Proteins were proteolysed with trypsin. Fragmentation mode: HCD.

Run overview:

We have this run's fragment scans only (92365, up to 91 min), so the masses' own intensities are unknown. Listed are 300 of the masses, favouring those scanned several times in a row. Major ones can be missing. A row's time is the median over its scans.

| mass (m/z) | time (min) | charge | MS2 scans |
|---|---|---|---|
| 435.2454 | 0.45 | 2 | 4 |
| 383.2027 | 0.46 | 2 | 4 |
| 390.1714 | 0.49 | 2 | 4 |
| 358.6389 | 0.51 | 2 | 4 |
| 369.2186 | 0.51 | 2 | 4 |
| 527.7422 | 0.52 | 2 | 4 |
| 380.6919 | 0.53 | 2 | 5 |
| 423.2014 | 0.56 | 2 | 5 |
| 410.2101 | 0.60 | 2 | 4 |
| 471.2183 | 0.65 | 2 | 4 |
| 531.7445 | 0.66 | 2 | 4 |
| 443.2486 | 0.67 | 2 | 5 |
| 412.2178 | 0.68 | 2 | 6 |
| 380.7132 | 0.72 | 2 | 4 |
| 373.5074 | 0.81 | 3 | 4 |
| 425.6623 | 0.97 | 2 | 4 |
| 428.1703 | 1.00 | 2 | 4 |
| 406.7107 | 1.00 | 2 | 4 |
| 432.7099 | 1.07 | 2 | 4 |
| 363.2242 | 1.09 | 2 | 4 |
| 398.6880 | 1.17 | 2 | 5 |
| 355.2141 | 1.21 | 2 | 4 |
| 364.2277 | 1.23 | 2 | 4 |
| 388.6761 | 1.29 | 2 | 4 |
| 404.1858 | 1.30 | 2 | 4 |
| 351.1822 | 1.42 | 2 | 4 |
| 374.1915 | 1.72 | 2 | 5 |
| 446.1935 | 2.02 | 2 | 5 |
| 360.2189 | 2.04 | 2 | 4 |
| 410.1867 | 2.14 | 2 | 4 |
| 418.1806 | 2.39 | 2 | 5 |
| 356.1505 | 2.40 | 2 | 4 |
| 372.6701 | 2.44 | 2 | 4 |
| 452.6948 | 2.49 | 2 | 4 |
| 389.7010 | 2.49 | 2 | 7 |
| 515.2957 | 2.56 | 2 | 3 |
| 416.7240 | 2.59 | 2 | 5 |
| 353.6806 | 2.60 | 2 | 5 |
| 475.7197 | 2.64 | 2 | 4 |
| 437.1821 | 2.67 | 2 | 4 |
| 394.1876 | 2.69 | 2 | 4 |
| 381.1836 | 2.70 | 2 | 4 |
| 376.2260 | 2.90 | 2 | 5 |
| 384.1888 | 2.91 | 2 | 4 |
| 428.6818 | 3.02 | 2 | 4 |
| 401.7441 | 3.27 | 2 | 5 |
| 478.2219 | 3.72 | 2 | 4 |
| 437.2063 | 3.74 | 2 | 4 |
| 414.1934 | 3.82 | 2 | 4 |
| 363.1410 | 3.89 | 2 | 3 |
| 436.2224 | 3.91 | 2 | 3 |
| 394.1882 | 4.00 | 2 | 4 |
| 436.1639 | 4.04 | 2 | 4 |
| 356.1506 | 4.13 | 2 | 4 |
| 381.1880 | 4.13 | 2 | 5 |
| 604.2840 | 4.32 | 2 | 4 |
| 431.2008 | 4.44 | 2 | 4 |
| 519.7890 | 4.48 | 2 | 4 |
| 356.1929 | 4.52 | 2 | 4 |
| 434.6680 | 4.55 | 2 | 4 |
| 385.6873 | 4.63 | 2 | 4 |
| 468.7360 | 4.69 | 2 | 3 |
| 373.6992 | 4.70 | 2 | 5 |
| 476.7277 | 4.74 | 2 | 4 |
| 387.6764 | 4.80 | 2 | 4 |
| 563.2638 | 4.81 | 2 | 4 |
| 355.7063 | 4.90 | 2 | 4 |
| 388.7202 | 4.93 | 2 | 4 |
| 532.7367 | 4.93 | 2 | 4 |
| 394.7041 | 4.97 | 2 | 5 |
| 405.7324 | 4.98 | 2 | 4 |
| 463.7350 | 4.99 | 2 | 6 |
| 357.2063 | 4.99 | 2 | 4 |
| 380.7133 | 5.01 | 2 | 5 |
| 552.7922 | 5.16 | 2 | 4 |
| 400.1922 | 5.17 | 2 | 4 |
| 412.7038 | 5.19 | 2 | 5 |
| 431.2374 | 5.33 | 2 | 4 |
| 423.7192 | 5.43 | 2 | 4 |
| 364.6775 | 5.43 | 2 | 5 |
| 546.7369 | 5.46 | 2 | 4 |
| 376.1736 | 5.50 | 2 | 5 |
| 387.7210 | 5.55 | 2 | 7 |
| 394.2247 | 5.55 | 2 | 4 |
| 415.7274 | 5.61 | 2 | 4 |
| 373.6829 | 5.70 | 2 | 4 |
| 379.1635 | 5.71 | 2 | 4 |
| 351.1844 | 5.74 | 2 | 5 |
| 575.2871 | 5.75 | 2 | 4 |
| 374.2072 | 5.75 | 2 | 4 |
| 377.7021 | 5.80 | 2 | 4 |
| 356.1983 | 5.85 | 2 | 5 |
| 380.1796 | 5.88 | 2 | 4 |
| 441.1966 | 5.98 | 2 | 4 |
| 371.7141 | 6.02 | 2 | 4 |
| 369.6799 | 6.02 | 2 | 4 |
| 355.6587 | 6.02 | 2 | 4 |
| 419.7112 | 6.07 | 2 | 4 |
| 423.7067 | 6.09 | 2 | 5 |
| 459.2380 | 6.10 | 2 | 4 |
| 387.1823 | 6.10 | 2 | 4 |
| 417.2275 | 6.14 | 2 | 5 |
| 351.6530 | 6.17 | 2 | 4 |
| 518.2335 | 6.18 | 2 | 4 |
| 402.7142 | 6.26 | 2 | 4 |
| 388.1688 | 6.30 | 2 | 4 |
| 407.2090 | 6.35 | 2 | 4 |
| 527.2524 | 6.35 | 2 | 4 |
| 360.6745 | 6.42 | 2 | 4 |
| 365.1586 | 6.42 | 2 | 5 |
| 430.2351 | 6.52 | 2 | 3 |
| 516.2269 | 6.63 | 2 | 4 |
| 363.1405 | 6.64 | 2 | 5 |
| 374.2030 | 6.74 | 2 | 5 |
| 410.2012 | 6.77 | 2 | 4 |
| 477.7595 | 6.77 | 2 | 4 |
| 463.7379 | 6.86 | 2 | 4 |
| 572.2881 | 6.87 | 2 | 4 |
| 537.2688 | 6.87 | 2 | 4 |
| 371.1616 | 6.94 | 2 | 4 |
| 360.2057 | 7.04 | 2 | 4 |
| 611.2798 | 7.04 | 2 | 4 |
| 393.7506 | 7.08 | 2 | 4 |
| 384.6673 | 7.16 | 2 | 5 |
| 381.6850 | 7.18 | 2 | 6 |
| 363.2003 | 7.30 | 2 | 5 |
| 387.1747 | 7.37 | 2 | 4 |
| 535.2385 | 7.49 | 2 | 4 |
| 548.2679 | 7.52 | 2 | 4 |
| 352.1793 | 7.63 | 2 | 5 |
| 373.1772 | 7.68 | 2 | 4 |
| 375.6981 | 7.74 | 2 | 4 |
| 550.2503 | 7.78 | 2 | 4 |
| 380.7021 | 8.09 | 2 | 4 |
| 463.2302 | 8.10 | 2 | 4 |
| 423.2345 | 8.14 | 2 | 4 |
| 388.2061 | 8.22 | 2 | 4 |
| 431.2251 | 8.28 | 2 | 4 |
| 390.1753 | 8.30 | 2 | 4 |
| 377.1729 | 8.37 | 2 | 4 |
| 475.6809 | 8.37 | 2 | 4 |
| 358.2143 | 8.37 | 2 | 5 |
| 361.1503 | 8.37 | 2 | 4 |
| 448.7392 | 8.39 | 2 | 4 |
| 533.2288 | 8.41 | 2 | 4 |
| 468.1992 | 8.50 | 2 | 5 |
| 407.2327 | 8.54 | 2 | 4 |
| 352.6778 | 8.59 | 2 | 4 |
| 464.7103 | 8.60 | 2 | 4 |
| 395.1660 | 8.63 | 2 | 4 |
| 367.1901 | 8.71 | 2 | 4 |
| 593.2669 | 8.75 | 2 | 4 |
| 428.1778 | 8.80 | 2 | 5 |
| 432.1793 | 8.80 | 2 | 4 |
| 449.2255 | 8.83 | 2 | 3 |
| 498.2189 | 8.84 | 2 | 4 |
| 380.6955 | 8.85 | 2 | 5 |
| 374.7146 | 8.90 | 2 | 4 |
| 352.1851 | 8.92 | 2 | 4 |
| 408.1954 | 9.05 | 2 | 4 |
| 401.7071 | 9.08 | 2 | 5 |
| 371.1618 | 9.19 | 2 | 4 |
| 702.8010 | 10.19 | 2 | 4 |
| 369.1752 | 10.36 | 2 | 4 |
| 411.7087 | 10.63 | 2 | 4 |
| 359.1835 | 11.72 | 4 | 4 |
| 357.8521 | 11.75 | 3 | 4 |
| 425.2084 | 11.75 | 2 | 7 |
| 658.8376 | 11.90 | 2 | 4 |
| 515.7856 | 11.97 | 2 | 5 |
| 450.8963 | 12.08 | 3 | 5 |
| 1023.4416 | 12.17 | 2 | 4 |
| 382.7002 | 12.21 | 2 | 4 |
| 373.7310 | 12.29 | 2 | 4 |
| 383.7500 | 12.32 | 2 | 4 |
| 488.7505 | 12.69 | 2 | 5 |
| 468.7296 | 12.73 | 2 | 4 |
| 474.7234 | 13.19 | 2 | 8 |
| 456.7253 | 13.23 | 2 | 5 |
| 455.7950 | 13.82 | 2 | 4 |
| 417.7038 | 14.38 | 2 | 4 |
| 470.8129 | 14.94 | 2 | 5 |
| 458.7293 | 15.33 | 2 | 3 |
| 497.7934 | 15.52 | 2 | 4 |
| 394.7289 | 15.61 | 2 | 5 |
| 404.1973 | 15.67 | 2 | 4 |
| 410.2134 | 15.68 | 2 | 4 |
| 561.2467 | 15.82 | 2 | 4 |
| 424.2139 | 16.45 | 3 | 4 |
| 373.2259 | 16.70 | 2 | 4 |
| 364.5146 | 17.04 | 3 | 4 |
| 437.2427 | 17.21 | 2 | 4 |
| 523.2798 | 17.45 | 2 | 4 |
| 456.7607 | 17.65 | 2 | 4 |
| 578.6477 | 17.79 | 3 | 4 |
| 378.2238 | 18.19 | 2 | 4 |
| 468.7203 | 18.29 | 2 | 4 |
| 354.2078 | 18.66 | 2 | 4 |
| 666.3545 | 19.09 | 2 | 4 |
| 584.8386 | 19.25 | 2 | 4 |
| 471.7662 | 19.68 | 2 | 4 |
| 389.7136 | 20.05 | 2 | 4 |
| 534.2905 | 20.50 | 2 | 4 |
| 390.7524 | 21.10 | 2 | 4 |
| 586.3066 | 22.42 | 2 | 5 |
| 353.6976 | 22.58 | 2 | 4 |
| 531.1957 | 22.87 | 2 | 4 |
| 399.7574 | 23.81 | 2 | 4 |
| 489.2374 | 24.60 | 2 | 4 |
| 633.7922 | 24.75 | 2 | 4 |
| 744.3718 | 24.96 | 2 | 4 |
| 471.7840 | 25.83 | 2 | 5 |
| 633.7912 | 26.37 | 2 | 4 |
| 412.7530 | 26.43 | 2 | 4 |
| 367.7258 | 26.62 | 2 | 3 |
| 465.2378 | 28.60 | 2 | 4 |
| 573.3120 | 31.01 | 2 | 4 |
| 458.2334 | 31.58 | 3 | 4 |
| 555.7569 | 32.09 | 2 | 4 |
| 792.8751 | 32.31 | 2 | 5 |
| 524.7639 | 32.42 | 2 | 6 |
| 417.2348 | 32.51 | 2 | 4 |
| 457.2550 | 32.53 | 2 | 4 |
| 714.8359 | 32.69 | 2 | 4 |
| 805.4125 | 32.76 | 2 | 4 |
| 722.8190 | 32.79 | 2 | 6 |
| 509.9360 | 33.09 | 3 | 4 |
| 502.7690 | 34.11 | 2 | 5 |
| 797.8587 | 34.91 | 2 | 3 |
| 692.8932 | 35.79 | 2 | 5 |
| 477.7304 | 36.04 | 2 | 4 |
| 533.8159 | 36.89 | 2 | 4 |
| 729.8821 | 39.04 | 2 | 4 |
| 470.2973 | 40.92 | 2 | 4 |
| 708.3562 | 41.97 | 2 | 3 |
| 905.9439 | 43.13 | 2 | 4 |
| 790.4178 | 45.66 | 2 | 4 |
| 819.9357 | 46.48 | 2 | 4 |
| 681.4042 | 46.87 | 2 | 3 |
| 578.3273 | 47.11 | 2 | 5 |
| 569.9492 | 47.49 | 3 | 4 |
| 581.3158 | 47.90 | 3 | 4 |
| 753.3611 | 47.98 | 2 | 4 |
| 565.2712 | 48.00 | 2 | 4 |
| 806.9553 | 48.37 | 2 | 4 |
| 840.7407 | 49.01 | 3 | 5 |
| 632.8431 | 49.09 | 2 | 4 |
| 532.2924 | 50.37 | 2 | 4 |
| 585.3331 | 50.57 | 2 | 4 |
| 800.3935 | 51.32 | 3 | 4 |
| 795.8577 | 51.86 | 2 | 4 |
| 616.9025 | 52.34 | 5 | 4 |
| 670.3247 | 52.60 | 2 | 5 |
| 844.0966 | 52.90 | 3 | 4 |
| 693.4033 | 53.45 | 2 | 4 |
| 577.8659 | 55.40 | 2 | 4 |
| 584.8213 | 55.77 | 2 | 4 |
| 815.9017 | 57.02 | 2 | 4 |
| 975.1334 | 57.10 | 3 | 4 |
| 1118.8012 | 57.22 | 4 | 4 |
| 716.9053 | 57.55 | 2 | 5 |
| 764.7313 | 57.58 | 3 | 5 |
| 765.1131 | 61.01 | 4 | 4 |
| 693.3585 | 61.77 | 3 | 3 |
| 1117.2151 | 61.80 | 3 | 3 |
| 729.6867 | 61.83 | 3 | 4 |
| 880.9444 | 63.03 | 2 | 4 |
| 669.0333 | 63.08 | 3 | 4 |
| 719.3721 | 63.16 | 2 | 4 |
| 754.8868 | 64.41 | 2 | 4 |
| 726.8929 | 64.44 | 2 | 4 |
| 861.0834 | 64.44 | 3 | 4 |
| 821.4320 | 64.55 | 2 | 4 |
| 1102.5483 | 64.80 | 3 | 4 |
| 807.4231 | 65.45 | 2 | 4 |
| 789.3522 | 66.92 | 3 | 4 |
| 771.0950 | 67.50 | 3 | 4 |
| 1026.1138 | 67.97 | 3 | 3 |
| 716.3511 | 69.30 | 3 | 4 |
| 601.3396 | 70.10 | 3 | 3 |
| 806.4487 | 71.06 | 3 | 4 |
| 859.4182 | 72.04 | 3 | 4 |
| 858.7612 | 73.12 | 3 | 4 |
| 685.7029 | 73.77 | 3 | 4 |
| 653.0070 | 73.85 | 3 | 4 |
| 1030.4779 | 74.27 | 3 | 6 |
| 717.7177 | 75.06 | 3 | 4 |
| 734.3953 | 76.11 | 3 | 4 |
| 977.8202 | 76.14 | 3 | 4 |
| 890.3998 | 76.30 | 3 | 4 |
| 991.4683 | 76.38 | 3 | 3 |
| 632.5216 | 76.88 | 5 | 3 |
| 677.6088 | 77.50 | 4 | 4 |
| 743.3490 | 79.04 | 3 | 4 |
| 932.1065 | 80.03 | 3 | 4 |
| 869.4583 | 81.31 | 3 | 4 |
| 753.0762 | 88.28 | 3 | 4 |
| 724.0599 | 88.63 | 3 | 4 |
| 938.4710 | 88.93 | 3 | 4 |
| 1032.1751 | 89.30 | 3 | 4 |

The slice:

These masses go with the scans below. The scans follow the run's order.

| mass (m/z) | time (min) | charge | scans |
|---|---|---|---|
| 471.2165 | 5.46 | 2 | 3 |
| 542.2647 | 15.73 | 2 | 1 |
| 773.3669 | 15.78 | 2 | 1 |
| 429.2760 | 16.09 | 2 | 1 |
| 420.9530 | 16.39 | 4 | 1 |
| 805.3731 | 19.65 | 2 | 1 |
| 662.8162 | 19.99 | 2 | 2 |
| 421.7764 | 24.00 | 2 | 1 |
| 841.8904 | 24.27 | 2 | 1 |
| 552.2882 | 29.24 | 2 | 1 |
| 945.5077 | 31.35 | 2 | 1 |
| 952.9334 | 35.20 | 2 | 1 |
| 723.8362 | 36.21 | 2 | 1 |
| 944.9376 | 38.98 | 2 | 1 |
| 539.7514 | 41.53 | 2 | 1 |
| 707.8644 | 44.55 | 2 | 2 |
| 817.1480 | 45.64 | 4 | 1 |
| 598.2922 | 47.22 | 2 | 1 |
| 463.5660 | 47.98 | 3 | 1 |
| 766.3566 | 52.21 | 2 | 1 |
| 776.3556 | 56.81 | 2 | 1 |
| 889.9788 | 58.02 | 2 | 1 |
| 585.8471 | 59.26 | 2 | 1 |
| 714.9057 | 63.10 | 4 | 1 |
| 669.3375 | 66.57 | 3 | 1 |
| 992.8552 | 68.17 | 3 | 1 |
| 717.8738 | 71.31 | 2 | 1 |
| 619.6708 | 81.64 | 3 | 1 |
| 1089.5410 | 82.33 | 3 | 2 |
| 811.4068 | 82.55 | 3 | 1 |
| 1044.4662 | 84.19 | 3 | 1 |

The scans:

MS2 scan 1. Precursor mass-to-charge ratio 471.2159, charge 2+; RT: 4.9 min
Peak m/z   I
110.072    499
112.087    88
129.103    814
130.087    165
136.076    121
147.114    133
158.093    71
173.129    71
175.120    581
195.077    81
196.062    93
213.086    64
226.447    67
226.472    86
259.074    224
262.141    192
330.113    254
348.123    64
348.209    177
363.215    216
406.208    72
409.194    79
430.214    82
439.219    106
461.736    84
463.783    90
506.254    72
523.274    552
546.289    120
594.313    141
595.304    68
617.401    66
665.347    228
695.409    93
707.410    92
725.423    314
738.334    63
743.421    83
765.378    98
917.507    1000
ID: EM(+15.99)AAPHNR (99%)
Matched peaks:
  110.072 H immonium
  112.087 R-NH3 immonium
  158.093 y1-NH3
  175.120 y1
  213.086 b2-CH4SO
  259.074 b2-H2O
  262.141 y4++
  330.113 b3-H2O
  348.123 b3
  409.194 y3-NH3
  439.219 prec-CH4SO++
  523.274 y4
  594.313 y5
  665.347 y6

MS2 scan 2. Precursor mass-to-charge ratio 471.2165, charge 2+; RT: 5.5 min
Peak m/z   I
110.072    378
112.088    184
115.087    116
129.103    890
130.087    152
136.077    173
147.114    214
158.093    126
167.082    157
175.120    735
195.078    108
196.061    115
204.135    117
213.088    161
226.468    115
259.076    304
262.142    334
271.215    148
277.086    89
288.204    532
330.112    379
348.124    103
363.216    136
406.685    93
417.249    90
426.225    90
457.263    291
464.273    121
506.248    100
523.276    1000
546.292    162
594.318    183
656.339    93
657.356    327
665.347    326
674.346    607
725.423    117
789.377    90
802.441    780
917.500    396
Same precursor as scan 1. Recurring here: that scan's b3, y1, y4, y4++, y5 and y6.
ID: EM(+15.99)AAPHNR (99%)
Matched peaks:
  110.072 H immonium
  112.088 R-NH3 immonium
  158.093 y1-NH3
  175.120 y1
  213.088 b2-CH4SO
  259.076 b2-H2O
  262.142 y4++
  277.086 b2
  330.112 b3-H2O
  348.124 b3
  426.225 y3
  506.248 y4-NH3
  523.276 y4
  594.318 y5
  665.347 y6

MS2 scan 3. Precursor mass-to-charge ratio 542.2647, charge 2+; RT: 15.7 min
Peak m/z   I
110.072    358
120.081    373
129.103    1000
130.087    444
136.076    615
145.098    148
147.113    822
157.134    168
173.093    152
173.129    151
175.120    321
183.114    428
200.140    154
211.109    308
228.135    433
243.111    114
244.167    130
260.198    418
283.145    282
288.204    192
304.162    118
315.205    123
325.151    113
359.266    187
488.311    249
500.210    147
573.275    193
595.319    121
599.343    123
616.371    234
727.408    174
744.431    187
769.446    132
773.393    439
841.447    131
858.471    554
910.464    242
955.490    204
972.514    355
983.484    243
ID: FYSISSSHR (90%)
Matched peaks:
  110.072 H immonium
  120.081 F immonium
  136.076 Y immonium
  175.120 y1
  283.145 a2
  573.275 y5
  773.393 y7

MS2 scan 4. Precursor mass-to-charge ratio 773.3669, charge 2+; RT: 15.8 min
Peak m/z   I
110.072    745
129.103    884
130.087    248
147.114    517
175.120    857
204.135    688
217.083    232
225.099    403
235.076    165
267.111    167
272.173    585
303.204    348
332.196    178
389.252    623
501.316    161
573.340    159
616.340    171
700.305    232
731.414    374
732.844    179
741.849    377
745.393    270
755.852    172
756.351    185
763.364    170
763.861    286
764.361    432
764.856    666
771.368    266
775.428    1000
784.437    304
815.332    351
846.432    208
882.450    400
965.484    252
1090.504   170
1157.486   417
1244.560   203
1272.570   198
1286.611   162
ID: NQGREDDNIDTIR (90%)
Matched peaks:
  175.120 y1
  225.099 b2-H2O
  389.252 y3
  700.305 b6
  731.414 y6
  764.361 prec-H2O++
  764.856 prec-NH3++
  815.332 b7
  846.432 y7
  1090.504 y9
  1157.486 b10
  1286.611 y11-NH3

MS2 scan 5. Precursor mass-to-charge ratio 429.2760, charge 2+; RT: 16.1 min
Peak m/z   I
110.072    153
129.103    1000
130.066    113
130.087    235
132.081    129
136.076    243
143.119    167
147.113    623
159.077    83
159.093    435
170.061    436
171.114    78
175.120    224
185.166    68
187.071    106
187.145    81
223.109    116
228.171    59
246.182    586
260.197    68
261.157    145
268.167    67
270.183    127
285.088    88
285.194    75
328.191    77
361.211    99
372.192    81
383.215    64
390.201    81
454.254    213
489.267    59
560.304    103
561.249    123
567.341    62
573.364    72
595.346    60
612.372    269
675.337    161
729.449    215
ID: KGVLVDVK (99%)
Matched peaks:
  129.103 y1-H2O
  130.087 y1-NH3
  147.113 y1
  228.171 y2-H2O
  246.182 y2
  268.167 b3-NH3
  270.183 internal GVL
  285.194 b3
  328.191 internal LVD
  361.211 y3
  573.364 y5
  595.346 b6-NH3
  612.372 b6
  729.449 y7

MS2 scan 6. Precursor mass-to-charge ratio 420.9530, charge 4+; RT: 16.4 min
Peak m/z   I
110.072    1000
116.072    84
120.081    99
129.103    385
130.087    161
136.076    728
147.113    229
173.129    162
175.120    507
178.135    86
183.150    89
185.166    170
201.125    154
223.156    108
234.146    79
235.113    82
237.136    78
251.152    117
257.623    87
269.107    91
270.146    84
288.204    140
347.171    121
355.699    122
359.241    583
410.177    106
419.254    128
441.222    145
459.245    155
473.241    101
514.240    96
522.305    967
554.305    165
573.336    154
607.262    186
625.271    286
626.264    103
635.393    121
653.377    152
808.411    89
ID: HGYSIHLHMADGQSK (90%)
Matched peaks:
  110.072 H immonium
  129.103 y1-H2O
  130.087 y1-NH3
  136.076 Y immonium
  147.113 y1
  234.146 y2
  270.146 b7+++
  473.241 b8++
  808.411 b7
Probably co-isolated: GGGHTSQIYAIR, 3+, precursor 420.55. Ions: y1 175.120, y2 288.204, y3 359.241, b5 410.177, y4 522.305, b7 625.271, y5 635.393

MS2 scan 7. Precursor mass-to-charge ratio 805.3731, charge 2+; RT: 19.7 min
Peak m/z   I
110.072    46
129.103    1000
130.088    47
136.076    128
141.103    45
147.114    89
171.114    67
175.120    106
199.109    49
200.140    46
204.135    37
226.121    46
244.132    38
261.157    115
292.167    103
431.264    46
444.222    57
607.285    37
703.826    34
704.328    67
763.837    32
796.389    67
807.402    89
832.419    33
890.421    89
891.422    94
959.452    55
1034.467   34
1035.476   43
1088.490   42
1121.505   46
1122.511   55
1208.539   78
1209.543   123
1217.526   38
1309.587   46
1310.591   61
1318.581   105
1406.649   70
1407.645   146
ID: YKTEEYSYDAVNK (99%)
Matched peaks:
  129.103 y1-H2O
  130.088 y1-NH3
  136.076 Y immonium
  147.114 y1
  244.132 y2-NH3
  261.157 y2
  292.167 b2
  431.264 y4
  796.389 y7
  959.452 y8
  1088.490 y9
  1318.581 y11

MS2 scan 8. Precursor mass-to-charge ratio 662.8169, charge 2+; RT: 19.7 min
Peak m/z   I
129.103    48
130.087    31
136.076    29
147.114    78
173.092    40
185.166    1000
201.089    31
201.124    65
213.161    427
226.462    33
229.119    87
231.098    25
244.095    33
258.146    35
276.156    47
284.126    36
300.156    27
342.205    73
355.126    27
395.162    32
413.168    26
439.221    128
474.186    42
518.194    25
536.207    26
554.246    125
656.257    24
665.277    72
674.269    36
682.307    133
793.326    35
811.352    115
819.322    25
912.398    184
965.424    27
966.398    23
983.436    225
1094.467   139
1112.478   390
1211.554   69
ID: IVEATEQDYEK (99%)
Matched peaks:
  129.103 y1-H2O
  130.087 y1-NH3
  136.076 Y immonium
  147.114 y1
  173.092 internal AT
  185.166 a2
  201.089 internal EA
  201.124 internal VE-CO
  213.161 b2
  229.119 internal VE
  231.098 internal TE
  244.095 internal QD
  258.146 y2-H2O
  276.156 y2
  300.156 internal VEA
  342.205 b3
  439.221 y3
  474.186 internal TEQD
  554.246 y4
  665.277 y5-NH3
  682.307 y5
  811.352 y6
  912.398 y7
  965.424 y8-H2O
  983.436 y8
  1094.467 y9-H2O
  1112.478 y9
  1211.554 y10

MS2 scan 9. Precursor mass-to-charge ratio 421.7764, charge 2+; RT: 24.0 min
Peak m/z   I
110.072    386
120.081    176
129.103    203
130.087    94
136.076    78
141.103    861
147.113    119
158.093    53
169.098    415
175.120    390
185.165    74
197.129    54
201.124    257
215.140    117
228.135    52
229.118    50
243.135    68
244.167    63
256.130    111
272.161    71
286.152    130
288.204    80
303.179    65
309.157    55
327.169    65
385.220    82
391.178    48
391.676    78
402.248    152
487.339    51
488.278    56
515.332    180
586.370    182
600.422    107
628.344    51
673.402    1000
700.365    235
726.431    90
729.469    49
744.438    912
ID: LTINILR (75%)
Matched peaks:
  158.093 y1-NH3
  175.120 y1
  197.129 b2-H2O
  215.140 b2
  288.204 y2
  515.332 y4
  729.469 y6

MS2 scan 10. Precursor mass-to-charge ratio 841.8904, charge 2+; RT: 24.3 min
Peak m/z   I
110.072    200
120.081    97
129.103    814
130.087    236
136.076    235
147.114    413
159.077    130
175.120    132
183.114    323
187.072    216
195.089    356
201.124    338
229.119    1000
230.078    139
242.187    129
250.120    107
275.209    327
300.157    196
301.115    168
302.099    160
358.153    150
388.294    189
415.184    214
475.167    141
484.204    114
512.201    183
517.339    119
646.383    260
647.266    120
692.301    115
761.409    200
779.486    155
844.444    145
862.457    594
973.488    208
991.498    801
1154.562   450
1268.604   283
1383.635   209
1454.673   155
ID: LDADNYETDEELKK (99%)
Matched peaks:
  129.103 y1-H2O
  130.087 y1-NH3
  136.076 Y immonium
  147.114 y1
  159.077 internal DA-CO
  187.072 internal DA
  201.124 a2
  229.119 b2
  230.078 internal DN
  242.187 internal LK
  275.209 y2
  300.157 b3
  301.115 internal ADN
  302.099 internal DAD
  388.294 y3
  415.184 b4
  475.167 internal ETDE
  512.201 b5-NH3
  517.339 y4
  646.383 y5
  761.409 y6
  844.444 y7-H2O
  862.457 y7
  973.488 y8-H2O
  991.498 y8
  1154.562 y9
  1268.604 y10
  1383.635 y11
  1454.673 y12

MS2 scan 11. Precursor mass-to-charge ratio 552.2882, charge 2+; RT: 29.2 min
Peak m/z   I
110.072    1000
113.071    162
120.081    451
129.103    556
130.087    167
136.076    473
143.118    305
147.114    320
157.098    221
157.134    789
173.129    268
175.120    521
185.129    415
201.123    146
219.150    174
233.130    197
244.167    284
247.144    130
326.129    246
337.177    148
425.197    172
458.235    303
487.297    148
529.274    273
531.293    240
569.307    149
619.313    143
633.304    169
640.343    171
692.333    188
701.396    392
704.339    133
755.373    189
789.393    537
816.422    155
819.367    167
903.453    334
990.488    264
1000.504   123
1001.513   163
ID: LSSDGLEINR (99%)
Matched peaks:
  173.129 a2
  175.120 y1
  201.123 b2
  531.293 y4
  701.396 y6
  816.422 y7
  903.453 y8
  990.488 y9

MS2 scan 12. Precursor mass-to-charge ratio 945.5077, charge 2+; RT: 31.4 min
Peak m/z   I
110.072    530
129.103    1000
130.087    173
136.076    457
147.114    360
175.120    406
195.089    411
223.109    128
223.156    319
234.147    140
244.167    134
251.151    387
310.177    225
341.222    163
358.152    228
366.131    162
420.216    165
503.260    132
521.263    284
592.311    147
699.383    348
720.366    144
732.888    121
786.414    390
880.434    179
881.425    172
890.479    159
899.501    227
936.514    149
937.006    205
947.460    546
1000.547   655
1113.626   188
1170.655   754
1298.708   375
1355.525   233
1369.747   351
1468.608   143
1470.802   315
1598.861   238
ID: KYGATAQGITLSPVQAER (99%)
Matched peaks:
  136.076 Y immonium
  175.120 y1
  503.260 y4
  592.311 b6
  699.383 y6
  720.366 b7
  786.414 y7
  890.479 b9
  899.501 y8
  936.514 prec-H2O++
  937.006 prec-NH3++
  1000.547 y9
  1113.626 y10
  1170.655 y11
  1298.708 y12
  1369.747 y13
  1470.802 y14
  1598.861 y16

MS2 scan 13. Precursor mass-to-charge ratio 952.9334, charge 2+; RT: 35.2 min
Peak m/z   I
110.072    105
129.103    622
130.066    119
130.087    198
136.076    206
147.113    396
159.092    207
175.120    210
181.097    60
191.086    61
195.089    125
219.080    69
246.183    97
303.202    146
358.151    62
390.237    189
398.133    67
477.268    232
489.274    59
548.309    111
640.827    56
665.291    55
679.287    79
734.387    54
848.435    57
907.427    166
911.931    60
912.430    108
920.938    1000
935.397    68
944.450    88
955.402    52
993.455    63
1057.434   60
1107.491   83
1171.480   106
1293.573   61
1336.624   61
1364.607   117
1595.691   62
ID: M(+15.99)AYQDRFENWASSGVK (99%)
Matched peaks:
  129.103 y1-H2O
  130.087 y1-NH3
  136.076 Y immonium
  147.113 y1
  159.092 W immonium
  191.086 a2
  219.080 b2
  246.183 y2
  303.202 y3
  390.237 y4
  477.268 y5
  548.309 y6
  640.827 y11++
  679.287 b10++
  734.387 y7
  848.435 y8
  920.938 prec-CH4SO++
  1057.434 b8
  1107.491 b9-CH4SO
  1171.480 b9
  1293.573 b10-CH4SO
  1364.607 b11-CH4SO
  1595.691 b14-CH4SO

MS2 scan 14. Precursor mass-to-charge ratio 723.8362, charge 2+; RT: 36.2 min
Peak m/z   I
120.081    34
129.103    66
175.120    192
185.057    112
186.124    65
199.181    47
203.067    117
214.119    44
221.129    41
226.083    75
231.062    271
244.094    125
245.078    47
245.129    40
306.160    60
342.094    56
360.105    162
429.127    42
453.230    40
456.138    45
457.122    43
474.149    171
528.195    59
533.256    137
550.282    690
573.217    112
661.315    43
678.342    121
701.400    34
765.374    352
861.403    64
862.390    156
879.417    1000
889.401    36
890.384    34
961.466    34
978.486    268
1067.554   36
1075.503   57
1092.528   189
ID: LLEETAYDYSDK (60%) or TARSMGPNAQDNGK (5%)
More than one peptide fits the precursor and some of the fragments.
Matched peaks, taking the likeliest candidate:
  129.103 y1-H2O
  199.181 a2

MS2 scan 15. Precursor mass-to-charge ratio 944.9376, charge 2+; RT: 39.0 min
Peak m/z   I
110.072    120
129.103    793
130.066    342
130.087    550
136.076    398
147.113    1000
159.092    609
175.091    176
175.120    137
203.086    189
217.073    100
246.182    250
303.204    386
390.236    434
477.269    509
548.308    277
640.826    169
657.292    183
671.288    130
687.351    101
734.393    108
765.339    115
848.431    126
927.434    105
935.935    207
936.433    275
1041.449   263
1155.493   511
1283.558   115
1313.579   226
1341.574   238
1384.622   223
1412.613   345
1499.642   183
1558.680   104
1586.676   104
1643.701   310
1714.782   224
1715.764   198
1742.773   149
Compared with scan 13, the neutral mass is about 15.99 Da lighter. The peaks in common include that scan's y2, y3, y4, y5, y6, y7, y8 and y11++. Shifted by that mass, divided by the ion's charge: that scan's b2 to 203.086, b8 to 1041.449, b9 to 1155.493, b10++ to 671.288.
ID: MAYQDRFENWASSGVK (99%)
Matched peaks:
  129.103 y1-H2O
  130.087 y1-NH3
  136.076 Y immonium
  147.113 y1
  159.092 W immonium
  175.091 a2
  203.086 b2
  246.182 y2
  303.204 y3
  390.236 y4
  477.269 y5
  548.308 y6
  640.826 y11++
  671.288 b10++
  734.393 y7
  765.339 b6
  848.431 y8
  935.935 prec-H2O++
  936.433 prec-NH3++
  1041.449 b8
  1155.493 b9
  1313.579 a10
  1341.574 b10
  1384.622 a11
  1412.613 b11
  1499.642 b12
  1558.680 a13
  1586.676 b13
  1643.701 b14
  1714.782 a15
  1742.773 b15

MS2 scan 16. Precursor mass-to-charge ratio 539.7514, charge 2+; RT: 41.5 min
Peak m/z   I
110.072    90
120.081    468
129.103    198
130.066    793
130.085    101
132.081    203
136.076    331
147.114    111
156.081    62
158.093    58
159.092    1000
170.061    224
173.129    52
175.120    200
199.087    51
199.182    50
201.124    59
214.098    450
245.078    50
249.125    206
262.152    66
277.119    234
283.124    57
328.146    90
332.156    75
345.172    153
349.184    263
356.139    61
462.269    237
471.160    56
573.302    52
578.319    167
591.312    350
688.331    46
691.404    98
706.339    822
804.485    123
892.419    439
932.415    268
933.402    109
ID: WWDEISSR (99%)
Matched peaks:
  158.093 y1-NH3
  159.092 W immonium
  173.129 internal IS-CO
  175.120 y1
  201.124 internal IS
  245.078 internal DE
  262.152 y2
  332.156 y3-NH3
  345.172 a2
  349.184 y3
  462.269 y4
  573.302 y5-H2O
  591.312 y5
  688.331 y6-H2O
  706.339 y6
  892.419 y7

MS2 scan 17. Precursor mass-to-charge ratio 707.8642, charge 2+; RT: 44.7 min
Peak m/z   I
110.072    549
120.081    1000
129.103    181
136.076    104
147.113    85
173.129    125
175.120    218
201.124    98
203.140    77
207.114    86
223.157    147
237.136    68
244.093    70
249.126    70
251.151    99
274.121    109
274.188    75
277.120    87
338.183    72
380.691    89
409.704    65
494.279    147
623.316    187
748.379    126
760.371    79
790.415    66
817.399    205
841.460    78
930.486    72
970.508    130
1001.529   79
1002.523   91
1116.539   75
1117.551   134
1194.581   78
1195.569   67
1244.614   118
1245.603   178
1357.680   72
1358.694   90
ID: KFVENTATSFSLA (60%)
Matched peaks:
  120.081 F immonium
  203.140 y2
  790.415 b7
  1194.581 b11-H2O
  1195.569 b11-NH3

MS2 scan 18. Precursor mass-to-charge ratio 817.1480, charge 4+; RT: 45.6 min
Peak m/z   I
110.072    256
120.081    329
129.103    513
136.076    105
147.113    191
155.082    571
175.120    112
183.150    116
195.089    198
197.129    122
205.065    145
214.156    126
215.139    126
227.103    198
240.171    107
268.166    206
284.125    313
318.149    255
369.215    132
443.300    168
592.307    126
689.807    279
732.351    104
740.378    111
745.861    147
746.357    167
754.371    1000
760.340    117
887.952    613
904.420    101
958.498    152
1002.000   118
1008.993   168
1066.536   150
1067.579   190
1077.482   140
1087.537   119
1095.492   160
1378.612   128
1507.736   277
ID: unassigned

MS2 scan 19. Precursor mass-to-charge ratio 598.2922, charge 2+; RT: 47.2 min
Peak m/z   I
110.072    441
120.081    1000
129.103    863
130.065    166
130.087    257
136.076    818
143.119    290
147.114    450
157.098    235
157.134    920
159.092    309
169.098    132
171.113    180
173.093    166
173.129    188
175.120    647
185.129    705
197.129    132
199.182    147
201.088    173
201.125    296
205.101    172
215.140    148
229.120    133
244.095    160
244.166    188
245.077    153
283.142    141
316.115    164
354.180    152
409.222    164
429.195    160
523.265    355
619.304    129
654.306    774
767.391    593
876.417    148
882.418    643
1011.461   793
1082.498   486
ID: LAEDIMNFSR (99%)
Matched peaks:
  120.081 F immonium
  157.134 a2
  173.093 internal AE-CO
  175.120 y1
  185.129 b2
  201.088 internal AE
  201.125 internal DI-CO
  229.120 internal DI
  245.077 internal ED
  316.115 internal AED
  409.222 y3
  523.265 y4
  654.306 y5
  767.391 y6
  882.418 y7
  1011.461 y8
  1082.498 y9

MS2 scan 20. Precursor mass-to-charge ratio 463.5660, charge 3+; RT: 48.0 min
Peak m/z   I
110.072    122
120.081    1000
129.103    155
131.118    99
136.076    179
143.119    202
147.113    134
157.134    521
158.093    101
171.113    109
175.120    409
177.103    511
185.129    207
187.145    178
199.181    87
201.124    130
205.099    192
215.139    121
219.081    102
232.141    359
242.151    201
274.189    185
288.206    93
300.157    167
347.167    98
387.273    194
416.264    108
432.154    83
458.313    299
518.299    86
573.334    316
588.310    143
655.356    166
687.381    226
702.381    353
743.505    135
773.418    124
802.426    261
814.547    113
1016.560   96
ID: ALDMNAAEDAIVR (99%)
Matched peaks:
  157.134 a2
  158.093 y1-NH3
  175.120 y1
  185.129 b2
  274.189 y2
  300.157 b3
  387.273 y3
  432.154 internal DMNA
  458.313 y4
  573.334 y5
  702.381 y6
  773.418 y7

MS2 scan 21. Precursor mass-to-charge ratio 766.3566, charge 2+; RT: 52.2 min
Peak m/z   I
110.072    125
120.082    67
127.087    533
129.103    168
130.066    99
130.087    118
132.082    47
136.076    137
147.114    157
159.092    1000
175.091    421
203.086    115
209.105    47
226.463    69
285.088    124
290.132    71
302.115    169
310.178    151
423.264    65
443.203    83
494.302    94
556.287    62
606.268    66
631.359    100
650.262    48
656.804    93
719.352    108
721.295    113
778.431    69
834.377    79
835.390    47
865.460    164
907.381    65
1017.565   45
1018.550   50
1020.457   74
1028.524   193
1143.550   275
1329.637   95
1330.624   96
ID: AMWDYSFHALYK (99%)
Matched peaks:
  110.072 H immonium
  120.082 F immonium
  129.103 y1-H2O
  130.087 y1-NH3
  136.076 Y immonium
  147.114 y1
  159.092 W immonium
  175.091 a2
  203.086 b2
  209.105 internal HA
  302.115 internal WD
  310.178 y2
  423.264 y3
  443.203 internal SFHA
  494.302 y4
  631.359 y5
  656.804 y10-NH3++
  778.431 y6
  865.460 y7
  1028.524 y8
  1143.550 y9
  1329.637 y10

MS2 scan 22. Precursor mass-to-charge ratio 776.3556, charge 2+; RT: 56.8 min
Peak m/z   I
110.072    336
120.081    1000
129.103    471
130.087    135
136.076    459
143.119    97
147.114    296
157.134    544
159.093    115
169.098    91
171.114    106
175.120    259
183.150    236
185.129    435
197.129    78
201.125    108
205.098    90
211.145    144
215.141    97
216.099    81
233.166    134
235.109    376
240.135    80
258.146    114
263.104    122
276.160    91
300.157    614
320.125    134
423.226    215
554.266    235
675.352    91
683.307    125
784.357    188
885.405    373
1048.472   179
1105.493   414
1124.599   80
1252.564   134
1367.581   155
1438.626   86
ID: unknown

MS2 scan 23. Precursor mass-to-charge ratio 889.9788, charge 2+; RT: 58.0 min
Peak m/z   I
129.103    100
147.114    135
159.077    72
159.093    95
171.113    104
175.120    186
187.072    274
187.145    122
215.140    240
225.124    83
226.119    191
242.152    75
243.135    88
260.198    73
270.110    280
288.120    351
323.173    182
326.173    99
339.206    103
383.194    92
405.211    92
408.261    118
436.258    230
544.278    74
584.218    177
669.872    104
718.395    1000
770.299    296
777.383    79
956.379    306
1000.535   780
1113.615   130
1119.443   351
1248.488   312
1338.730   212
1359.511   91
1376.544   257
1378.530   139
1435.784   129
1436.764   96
ID: EITPPQIPEDLNTAIK (90%)
Matched peaks:
  129.103 y1-H2O
  147.114 y1
  215.140 a2
  225.124 b2-H2O
  243.135 b2
  260.198 y2
  323.173 internal PPQ
  326.173 b3-H2O
  339.206 internal PQI
  436.258 internal PPQI
  669.872 y12++
  718.395 y13++
  1000.535 y9
  1113.615 y10
  1338.730 y12
  1435.784 y13

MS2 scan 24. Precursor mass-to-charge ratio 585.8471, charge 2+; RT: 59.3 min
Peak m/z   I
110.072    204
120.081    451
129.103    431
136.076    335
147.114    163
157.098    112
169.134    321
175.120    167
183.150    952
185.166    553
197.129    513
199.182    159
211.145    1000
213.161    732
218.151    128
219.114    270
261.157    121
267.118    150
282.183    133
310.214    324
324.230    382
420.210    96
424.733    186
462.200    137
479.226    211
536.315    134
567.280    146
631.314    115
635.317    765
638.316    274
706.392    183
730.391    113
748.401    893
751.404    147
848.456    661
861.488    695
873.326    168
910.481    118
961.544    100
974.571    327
ID: VIPIIGM(+15.99)GGIGK (90%)
Matched peaks:
  129.103 y1-H2O
  147.114 y1
  185.166 a2
  213.161 b2
  310.214 b3
  324.230 internal IPI
  536.315 y11++
  635.317 y7
  748.401 y8
  861.488 y9

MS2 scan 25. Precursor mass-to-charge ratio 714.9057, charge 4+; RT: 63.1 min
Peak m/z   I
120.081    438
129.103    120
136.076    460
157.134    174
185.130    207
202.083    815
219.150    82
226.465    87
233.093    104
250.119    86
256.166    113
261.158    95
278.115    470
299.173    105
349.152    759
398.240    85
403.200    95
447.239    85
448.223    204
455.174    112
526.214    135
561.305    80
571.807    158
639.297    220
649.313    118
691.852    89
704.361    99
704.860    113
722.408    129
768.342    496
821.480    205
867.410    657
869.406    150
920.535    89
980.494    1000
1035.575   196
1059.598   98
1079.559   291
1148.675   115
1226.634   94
ID: no confident match

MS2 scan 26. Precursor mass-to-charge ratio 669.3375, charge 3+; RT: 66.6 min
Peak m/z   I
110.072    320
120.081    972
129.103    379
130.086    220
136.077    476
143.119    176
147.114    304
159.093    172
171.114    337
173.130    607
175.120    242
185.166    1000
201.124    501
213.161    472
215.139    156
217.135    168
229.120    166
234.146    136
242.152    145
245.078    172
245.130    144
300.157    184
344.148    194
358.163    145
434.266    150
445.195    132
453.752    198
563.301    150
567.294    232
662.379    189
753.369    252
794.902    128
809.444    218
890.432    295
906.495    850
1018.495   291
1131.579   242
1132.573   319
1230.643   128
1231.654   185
ID: VAEVDESELQPFVESLSK (99%)
Matched peaks:
  120.081 F immonium
  129.103 y1-H2O
  130.086 y1-NH3
  143.119 a2
  147.114 y1
  171.114 b2
  234.146 y2
  300.157 b3
  344.148 internal EVD
  434.266 y4
  453.752 y8++
  563.301 y5
  662.379 y6
  809.444 y7
  906.495 y8

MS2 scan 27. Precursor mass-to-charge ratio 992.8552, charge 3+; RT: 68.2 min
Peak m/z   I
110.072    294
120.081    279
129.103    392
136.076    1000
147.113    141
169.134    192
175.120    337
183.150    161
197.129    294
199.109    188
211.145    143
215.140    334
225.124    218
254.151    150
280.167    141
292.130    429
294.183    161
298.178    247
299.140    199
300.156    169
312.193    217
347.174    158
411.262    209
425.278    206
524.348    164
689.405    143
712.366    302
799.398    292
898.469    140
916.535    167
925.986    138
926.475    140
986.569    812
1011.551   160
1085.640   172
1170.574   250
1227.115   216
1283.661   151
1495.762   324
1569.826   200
ID: VPTIILGMDVSHGSPGQSDVPSIAAVVSSR (45%) or VPTIIIGMDVSHGSPGQSDVPSIAAVVSSR (45%)
I/L variants: identical fragment masses.
Matched peaks, taking the likeliest candidate:
  110.072 H immonium
  169.134 a2
  175.120 y1
  197.129 b2
  280.167 b3-H2O
  294.183 internal PTI-H2O
  298.178 b3
  312.193 internal PTI
  411.262 b4
  425.278 internal PTII
  524.348 b5
  689.405 y7
  925.986 y19++
  986.569 y10
  1085.640 y11
  1170.574 y24++
  1227.115 y25++
  1283.661 y26++
  1569.826 y16

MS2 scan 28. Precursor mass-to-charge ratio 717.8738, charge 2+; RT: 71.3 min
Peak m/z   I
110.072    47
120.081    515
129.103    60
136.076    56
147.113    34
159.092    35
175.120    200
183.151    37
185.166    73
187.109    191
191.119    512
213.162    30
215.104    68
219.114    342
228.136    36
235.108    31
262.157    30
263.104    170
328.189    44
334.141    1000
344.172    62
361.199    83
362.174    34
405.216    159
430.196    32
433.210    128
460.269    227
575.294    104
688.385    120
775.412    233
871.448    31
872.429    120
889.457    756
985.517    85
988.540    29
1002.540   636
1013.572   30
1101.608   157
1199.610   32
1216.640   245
ID: AFDVINSLDVWR (99%)
Matched peaks:
  120.081 F immonium
  159.092 W immonium
  175.120 y1
  185.166 internal VI-CO
  187.109 internal DV-CO
  191.119 a2
  213.162 internal VI
  215.104 internal DV
  219.114 b2
  228.136 internal IN
  235.108 internal FD-CO
  263.104 internal FD
  328.189 internal DVI
  334.141 b3
  344.172 y2-NH3
  361.199 y2
  362.174 internal FDV
  405.216 a4
  430.196 internal NSLD
  433.210 b4
  460.269 y3
  575.294 y4
  688.385 y5
  775.412 y6
  871.448 y7-H2O
  872.429 y7-NH3
  889.457 y7
  985.517 y8-NH3
  1002.540 y8
  1101.608 y9
  1199.610 y10-NH3
  1216.640 y10

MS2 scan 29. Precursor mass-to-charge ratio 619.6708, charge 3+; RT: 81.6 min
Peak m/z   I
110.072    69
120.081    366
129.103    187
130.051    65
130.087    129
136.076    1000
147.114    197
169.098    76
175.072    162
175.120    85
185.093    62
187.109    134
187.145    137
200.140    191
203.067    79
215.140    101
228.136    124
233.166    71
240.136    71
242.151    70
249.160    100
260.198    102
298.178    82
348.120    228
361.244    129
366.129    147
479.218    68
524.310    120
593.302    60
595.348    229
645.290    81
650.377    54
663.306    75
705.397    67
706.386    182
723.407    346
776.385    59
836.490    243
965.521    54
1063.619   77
ID: DSYITTLNLLQAYTLK (99%)
Matched peaks:
  129.103 y1-H2O
  130.087 y1-NH3
  136.076 Y immonium
  147.114 y1
  175.072 a2
  187.145 internal IT-CO
  200.140 internal LN-CO
  203.067 b2
  215.140 internal IT
  228.136 internal LN
  242.151 internal LQ
  260.198 y2
  298.178 y5++
  348.120 b3-H2O
  361.244 y3
  366.129 b3
  479.218 b4
  524.310 y4
  595.348 y5
  663.306 b6-H2O
  705.397 y6-H2O
  706.386 y6-NH3
  723.407 y6
  776.385 b7-H2O
  836.490 y7
  1063.619 y9

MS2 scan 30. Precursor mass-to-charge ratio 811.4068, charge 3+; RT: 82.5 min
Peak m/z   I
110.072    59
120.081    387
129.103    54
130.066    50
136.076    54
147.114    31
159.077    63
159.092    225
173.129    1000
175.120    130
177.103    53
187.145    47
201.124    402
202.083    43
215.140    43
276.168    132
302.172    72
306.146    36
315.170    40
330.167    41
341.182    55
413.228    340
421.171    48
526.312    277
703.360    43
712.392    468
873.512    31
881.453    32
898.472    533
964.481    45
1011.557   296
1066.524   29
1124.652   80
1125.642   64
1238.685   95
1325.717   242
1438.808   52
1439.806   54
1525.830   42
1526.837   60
ID: SLTGFDDGNSLSNLLWWIHTR (99%)
Matched peaks:
  110.072 H immonium
  120.081 F immonium
  159.077 internal TG
  159.092 W immonium
  173.129 a2
  175.120 y1
  187.145 internal LT-CO
  201.124 b2
  202.083 internal NS
  215.140 internal LT
  276.168 y2
  302.172 b3
  306.146 internal TGF
  315.170 internal NSL
  341.182 b4-H2O
  413.228 y3
  421.171 internal TGFD
  526.312 y4
  712.392 y5
  881.453 y6-NH3
  898.472 y6
  1011.557 y7
  1124.652 y8
  1238.685 y9
  1325.717 y10
  1438.808 y11
  1439.806 y11 isotope
  1525.830 y12
  1526.837 y12 isotope

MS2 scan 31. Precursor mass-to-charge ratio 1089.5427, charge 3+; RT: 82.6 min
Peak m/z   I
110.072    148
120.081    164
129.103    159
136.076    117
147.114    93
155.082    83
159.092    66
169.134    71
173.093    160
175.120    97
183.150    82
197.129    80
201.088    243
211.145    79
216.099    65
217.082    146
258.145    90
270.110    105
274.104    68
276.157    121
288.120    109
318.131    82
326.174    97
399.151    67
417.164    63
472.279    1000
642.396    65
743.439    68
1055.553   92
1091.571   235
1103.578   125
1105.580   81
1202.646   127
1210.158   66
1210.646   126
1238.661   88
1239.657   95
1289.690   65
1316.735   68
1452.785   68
ID: AESETGDTGPLVTEADIQHIVSSWTGIPVEK (40%)
Matched peaks:
  110.072 H immonium
  129.103 y1-H2O
  147.114 y1
  155.082 internal GP
  159.092 W immonium
  169.134 internal PV-CO
  173.093 a2
  183.150 internal PL-CO
  197.129 internal PV
  201.088 b2
  211.145 internal PL
  217.082 internal ES
  258.145 y2-H2O
  270.110 b3-H2O
  274.104 internal TGD
  276.157 y2
  288.120 b3
  318.131 internal SET
  326.174 internal PVE
  399.151 b4-H2O
  417.164 b4
  472.279 y4
  743.439 y7
  1055.553 y19++
  1103.578 y10
  1202.646 y11
  1210.158 y22++
  1238.661 y23++
  1452.785 y13

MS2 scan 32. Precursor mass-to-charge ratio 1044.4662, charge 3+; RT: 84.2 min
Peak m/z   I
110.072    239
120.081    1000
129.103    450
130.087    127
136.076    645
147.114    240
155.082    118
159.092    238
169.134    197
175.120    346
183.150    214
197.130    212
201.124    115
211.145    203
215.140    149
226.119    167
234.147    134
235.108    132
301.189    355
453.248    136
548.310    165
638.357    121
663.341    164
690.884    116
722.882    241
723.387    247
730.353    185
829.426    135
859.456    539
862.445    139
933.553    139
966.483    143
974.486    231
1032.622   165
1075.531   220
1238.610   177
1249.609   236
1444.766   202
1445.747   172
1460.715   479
ID: AGDKYGN(+0.98)YVLDFADDFTYTDPVDGSVASK (80%) or AGDKYGNYVLDFADDFTYTDPVDGSVASK selected as M+1 (10%)
Deamidation and a 13C precursor both add about 1 Da.
Matched peaks, taking the likeliest candidate:
  120.081 F immonium
  129.103 y1-H2O
  130.087 y1-NH3
  136.076 Y immonium
  147.114 y1
  234.147 y2
  548.310 y6
  663.341 y7
  859.456 y9
  974.486 y10
  1075.531 y11
  1238.610 y12

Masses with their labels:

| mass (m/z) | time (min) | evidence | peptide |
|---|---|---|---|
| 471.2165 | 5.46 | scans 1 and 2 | EM(+15.99)AAPHNR |
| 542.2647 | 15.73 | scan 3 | FYSISSSHR |
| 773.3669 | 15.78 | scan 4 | NQGREDDNIDTIR |
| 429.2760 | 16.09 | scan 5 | KGVLVDVK |
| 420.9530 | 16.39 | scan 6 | HGYSIHLHMADGQSK |
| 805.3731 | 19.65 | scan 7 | YKTEEYSYDAVNK |
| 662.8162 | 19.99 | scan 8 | IVEATEQDYEK |
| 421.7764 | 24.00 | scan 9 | LTINILR (uncertain) |
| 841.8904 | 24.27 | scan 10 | LDADNYETDEELKK |
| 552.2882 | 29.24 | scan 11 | LSSDGLEINR |
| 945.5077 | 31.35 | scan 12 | KYGATAQGITLSPVQAER |
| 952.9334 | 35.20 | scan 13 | M(+15.99)AYQDRFENWASSGVK |
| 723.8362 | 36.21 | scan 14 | LLEETAYDYSDK (uncertain) |
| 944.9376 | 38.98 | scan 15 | MAYQDRFENWASSGVK |
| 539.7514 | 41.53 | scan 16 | WWDEISSR |
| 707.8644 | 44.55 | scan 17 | KFVENTATSFSLA (uncertain) |
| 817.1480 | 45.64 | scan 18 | unknown |
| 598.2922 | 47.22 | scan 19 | LAEDIMNFSR |
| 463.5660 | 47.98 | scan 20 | ALDMNAAEDAIVR |
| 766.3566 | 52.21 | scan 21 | AMWDYSFHALYK |
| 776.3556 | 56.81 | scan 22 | unknown |
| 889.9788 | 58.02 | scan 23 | EITPPQIPEDLNTAIK |
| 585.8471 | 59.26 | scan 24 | VIPIIGM(+15.99)GGIGK |
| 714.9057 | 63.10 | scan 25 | unknown |
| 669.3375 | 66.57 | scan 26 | VAEVDESELQPFVESLSK |
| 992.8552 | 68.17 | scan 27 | VPTIILGMDVSHGSPGQSDVPSIAAVVSSR (I or L uncertain) |
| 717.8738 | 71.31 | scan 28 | AFDVINSLDVWR |
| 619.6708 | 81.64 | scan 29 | DSYITTLNLLQAYTLK |
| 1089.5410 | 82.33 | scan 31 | AESETGDTGPLVTEADIQHIVSSWTGIPVEK (only a guess) |
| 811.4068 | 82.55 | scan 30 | SLTGFDDGNSLSNLLWWIHTR |
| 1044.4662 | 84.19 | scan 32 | AGDKYGN(+0.98)YVLDFADDFTYTDPVDGSVASK (uncertain) |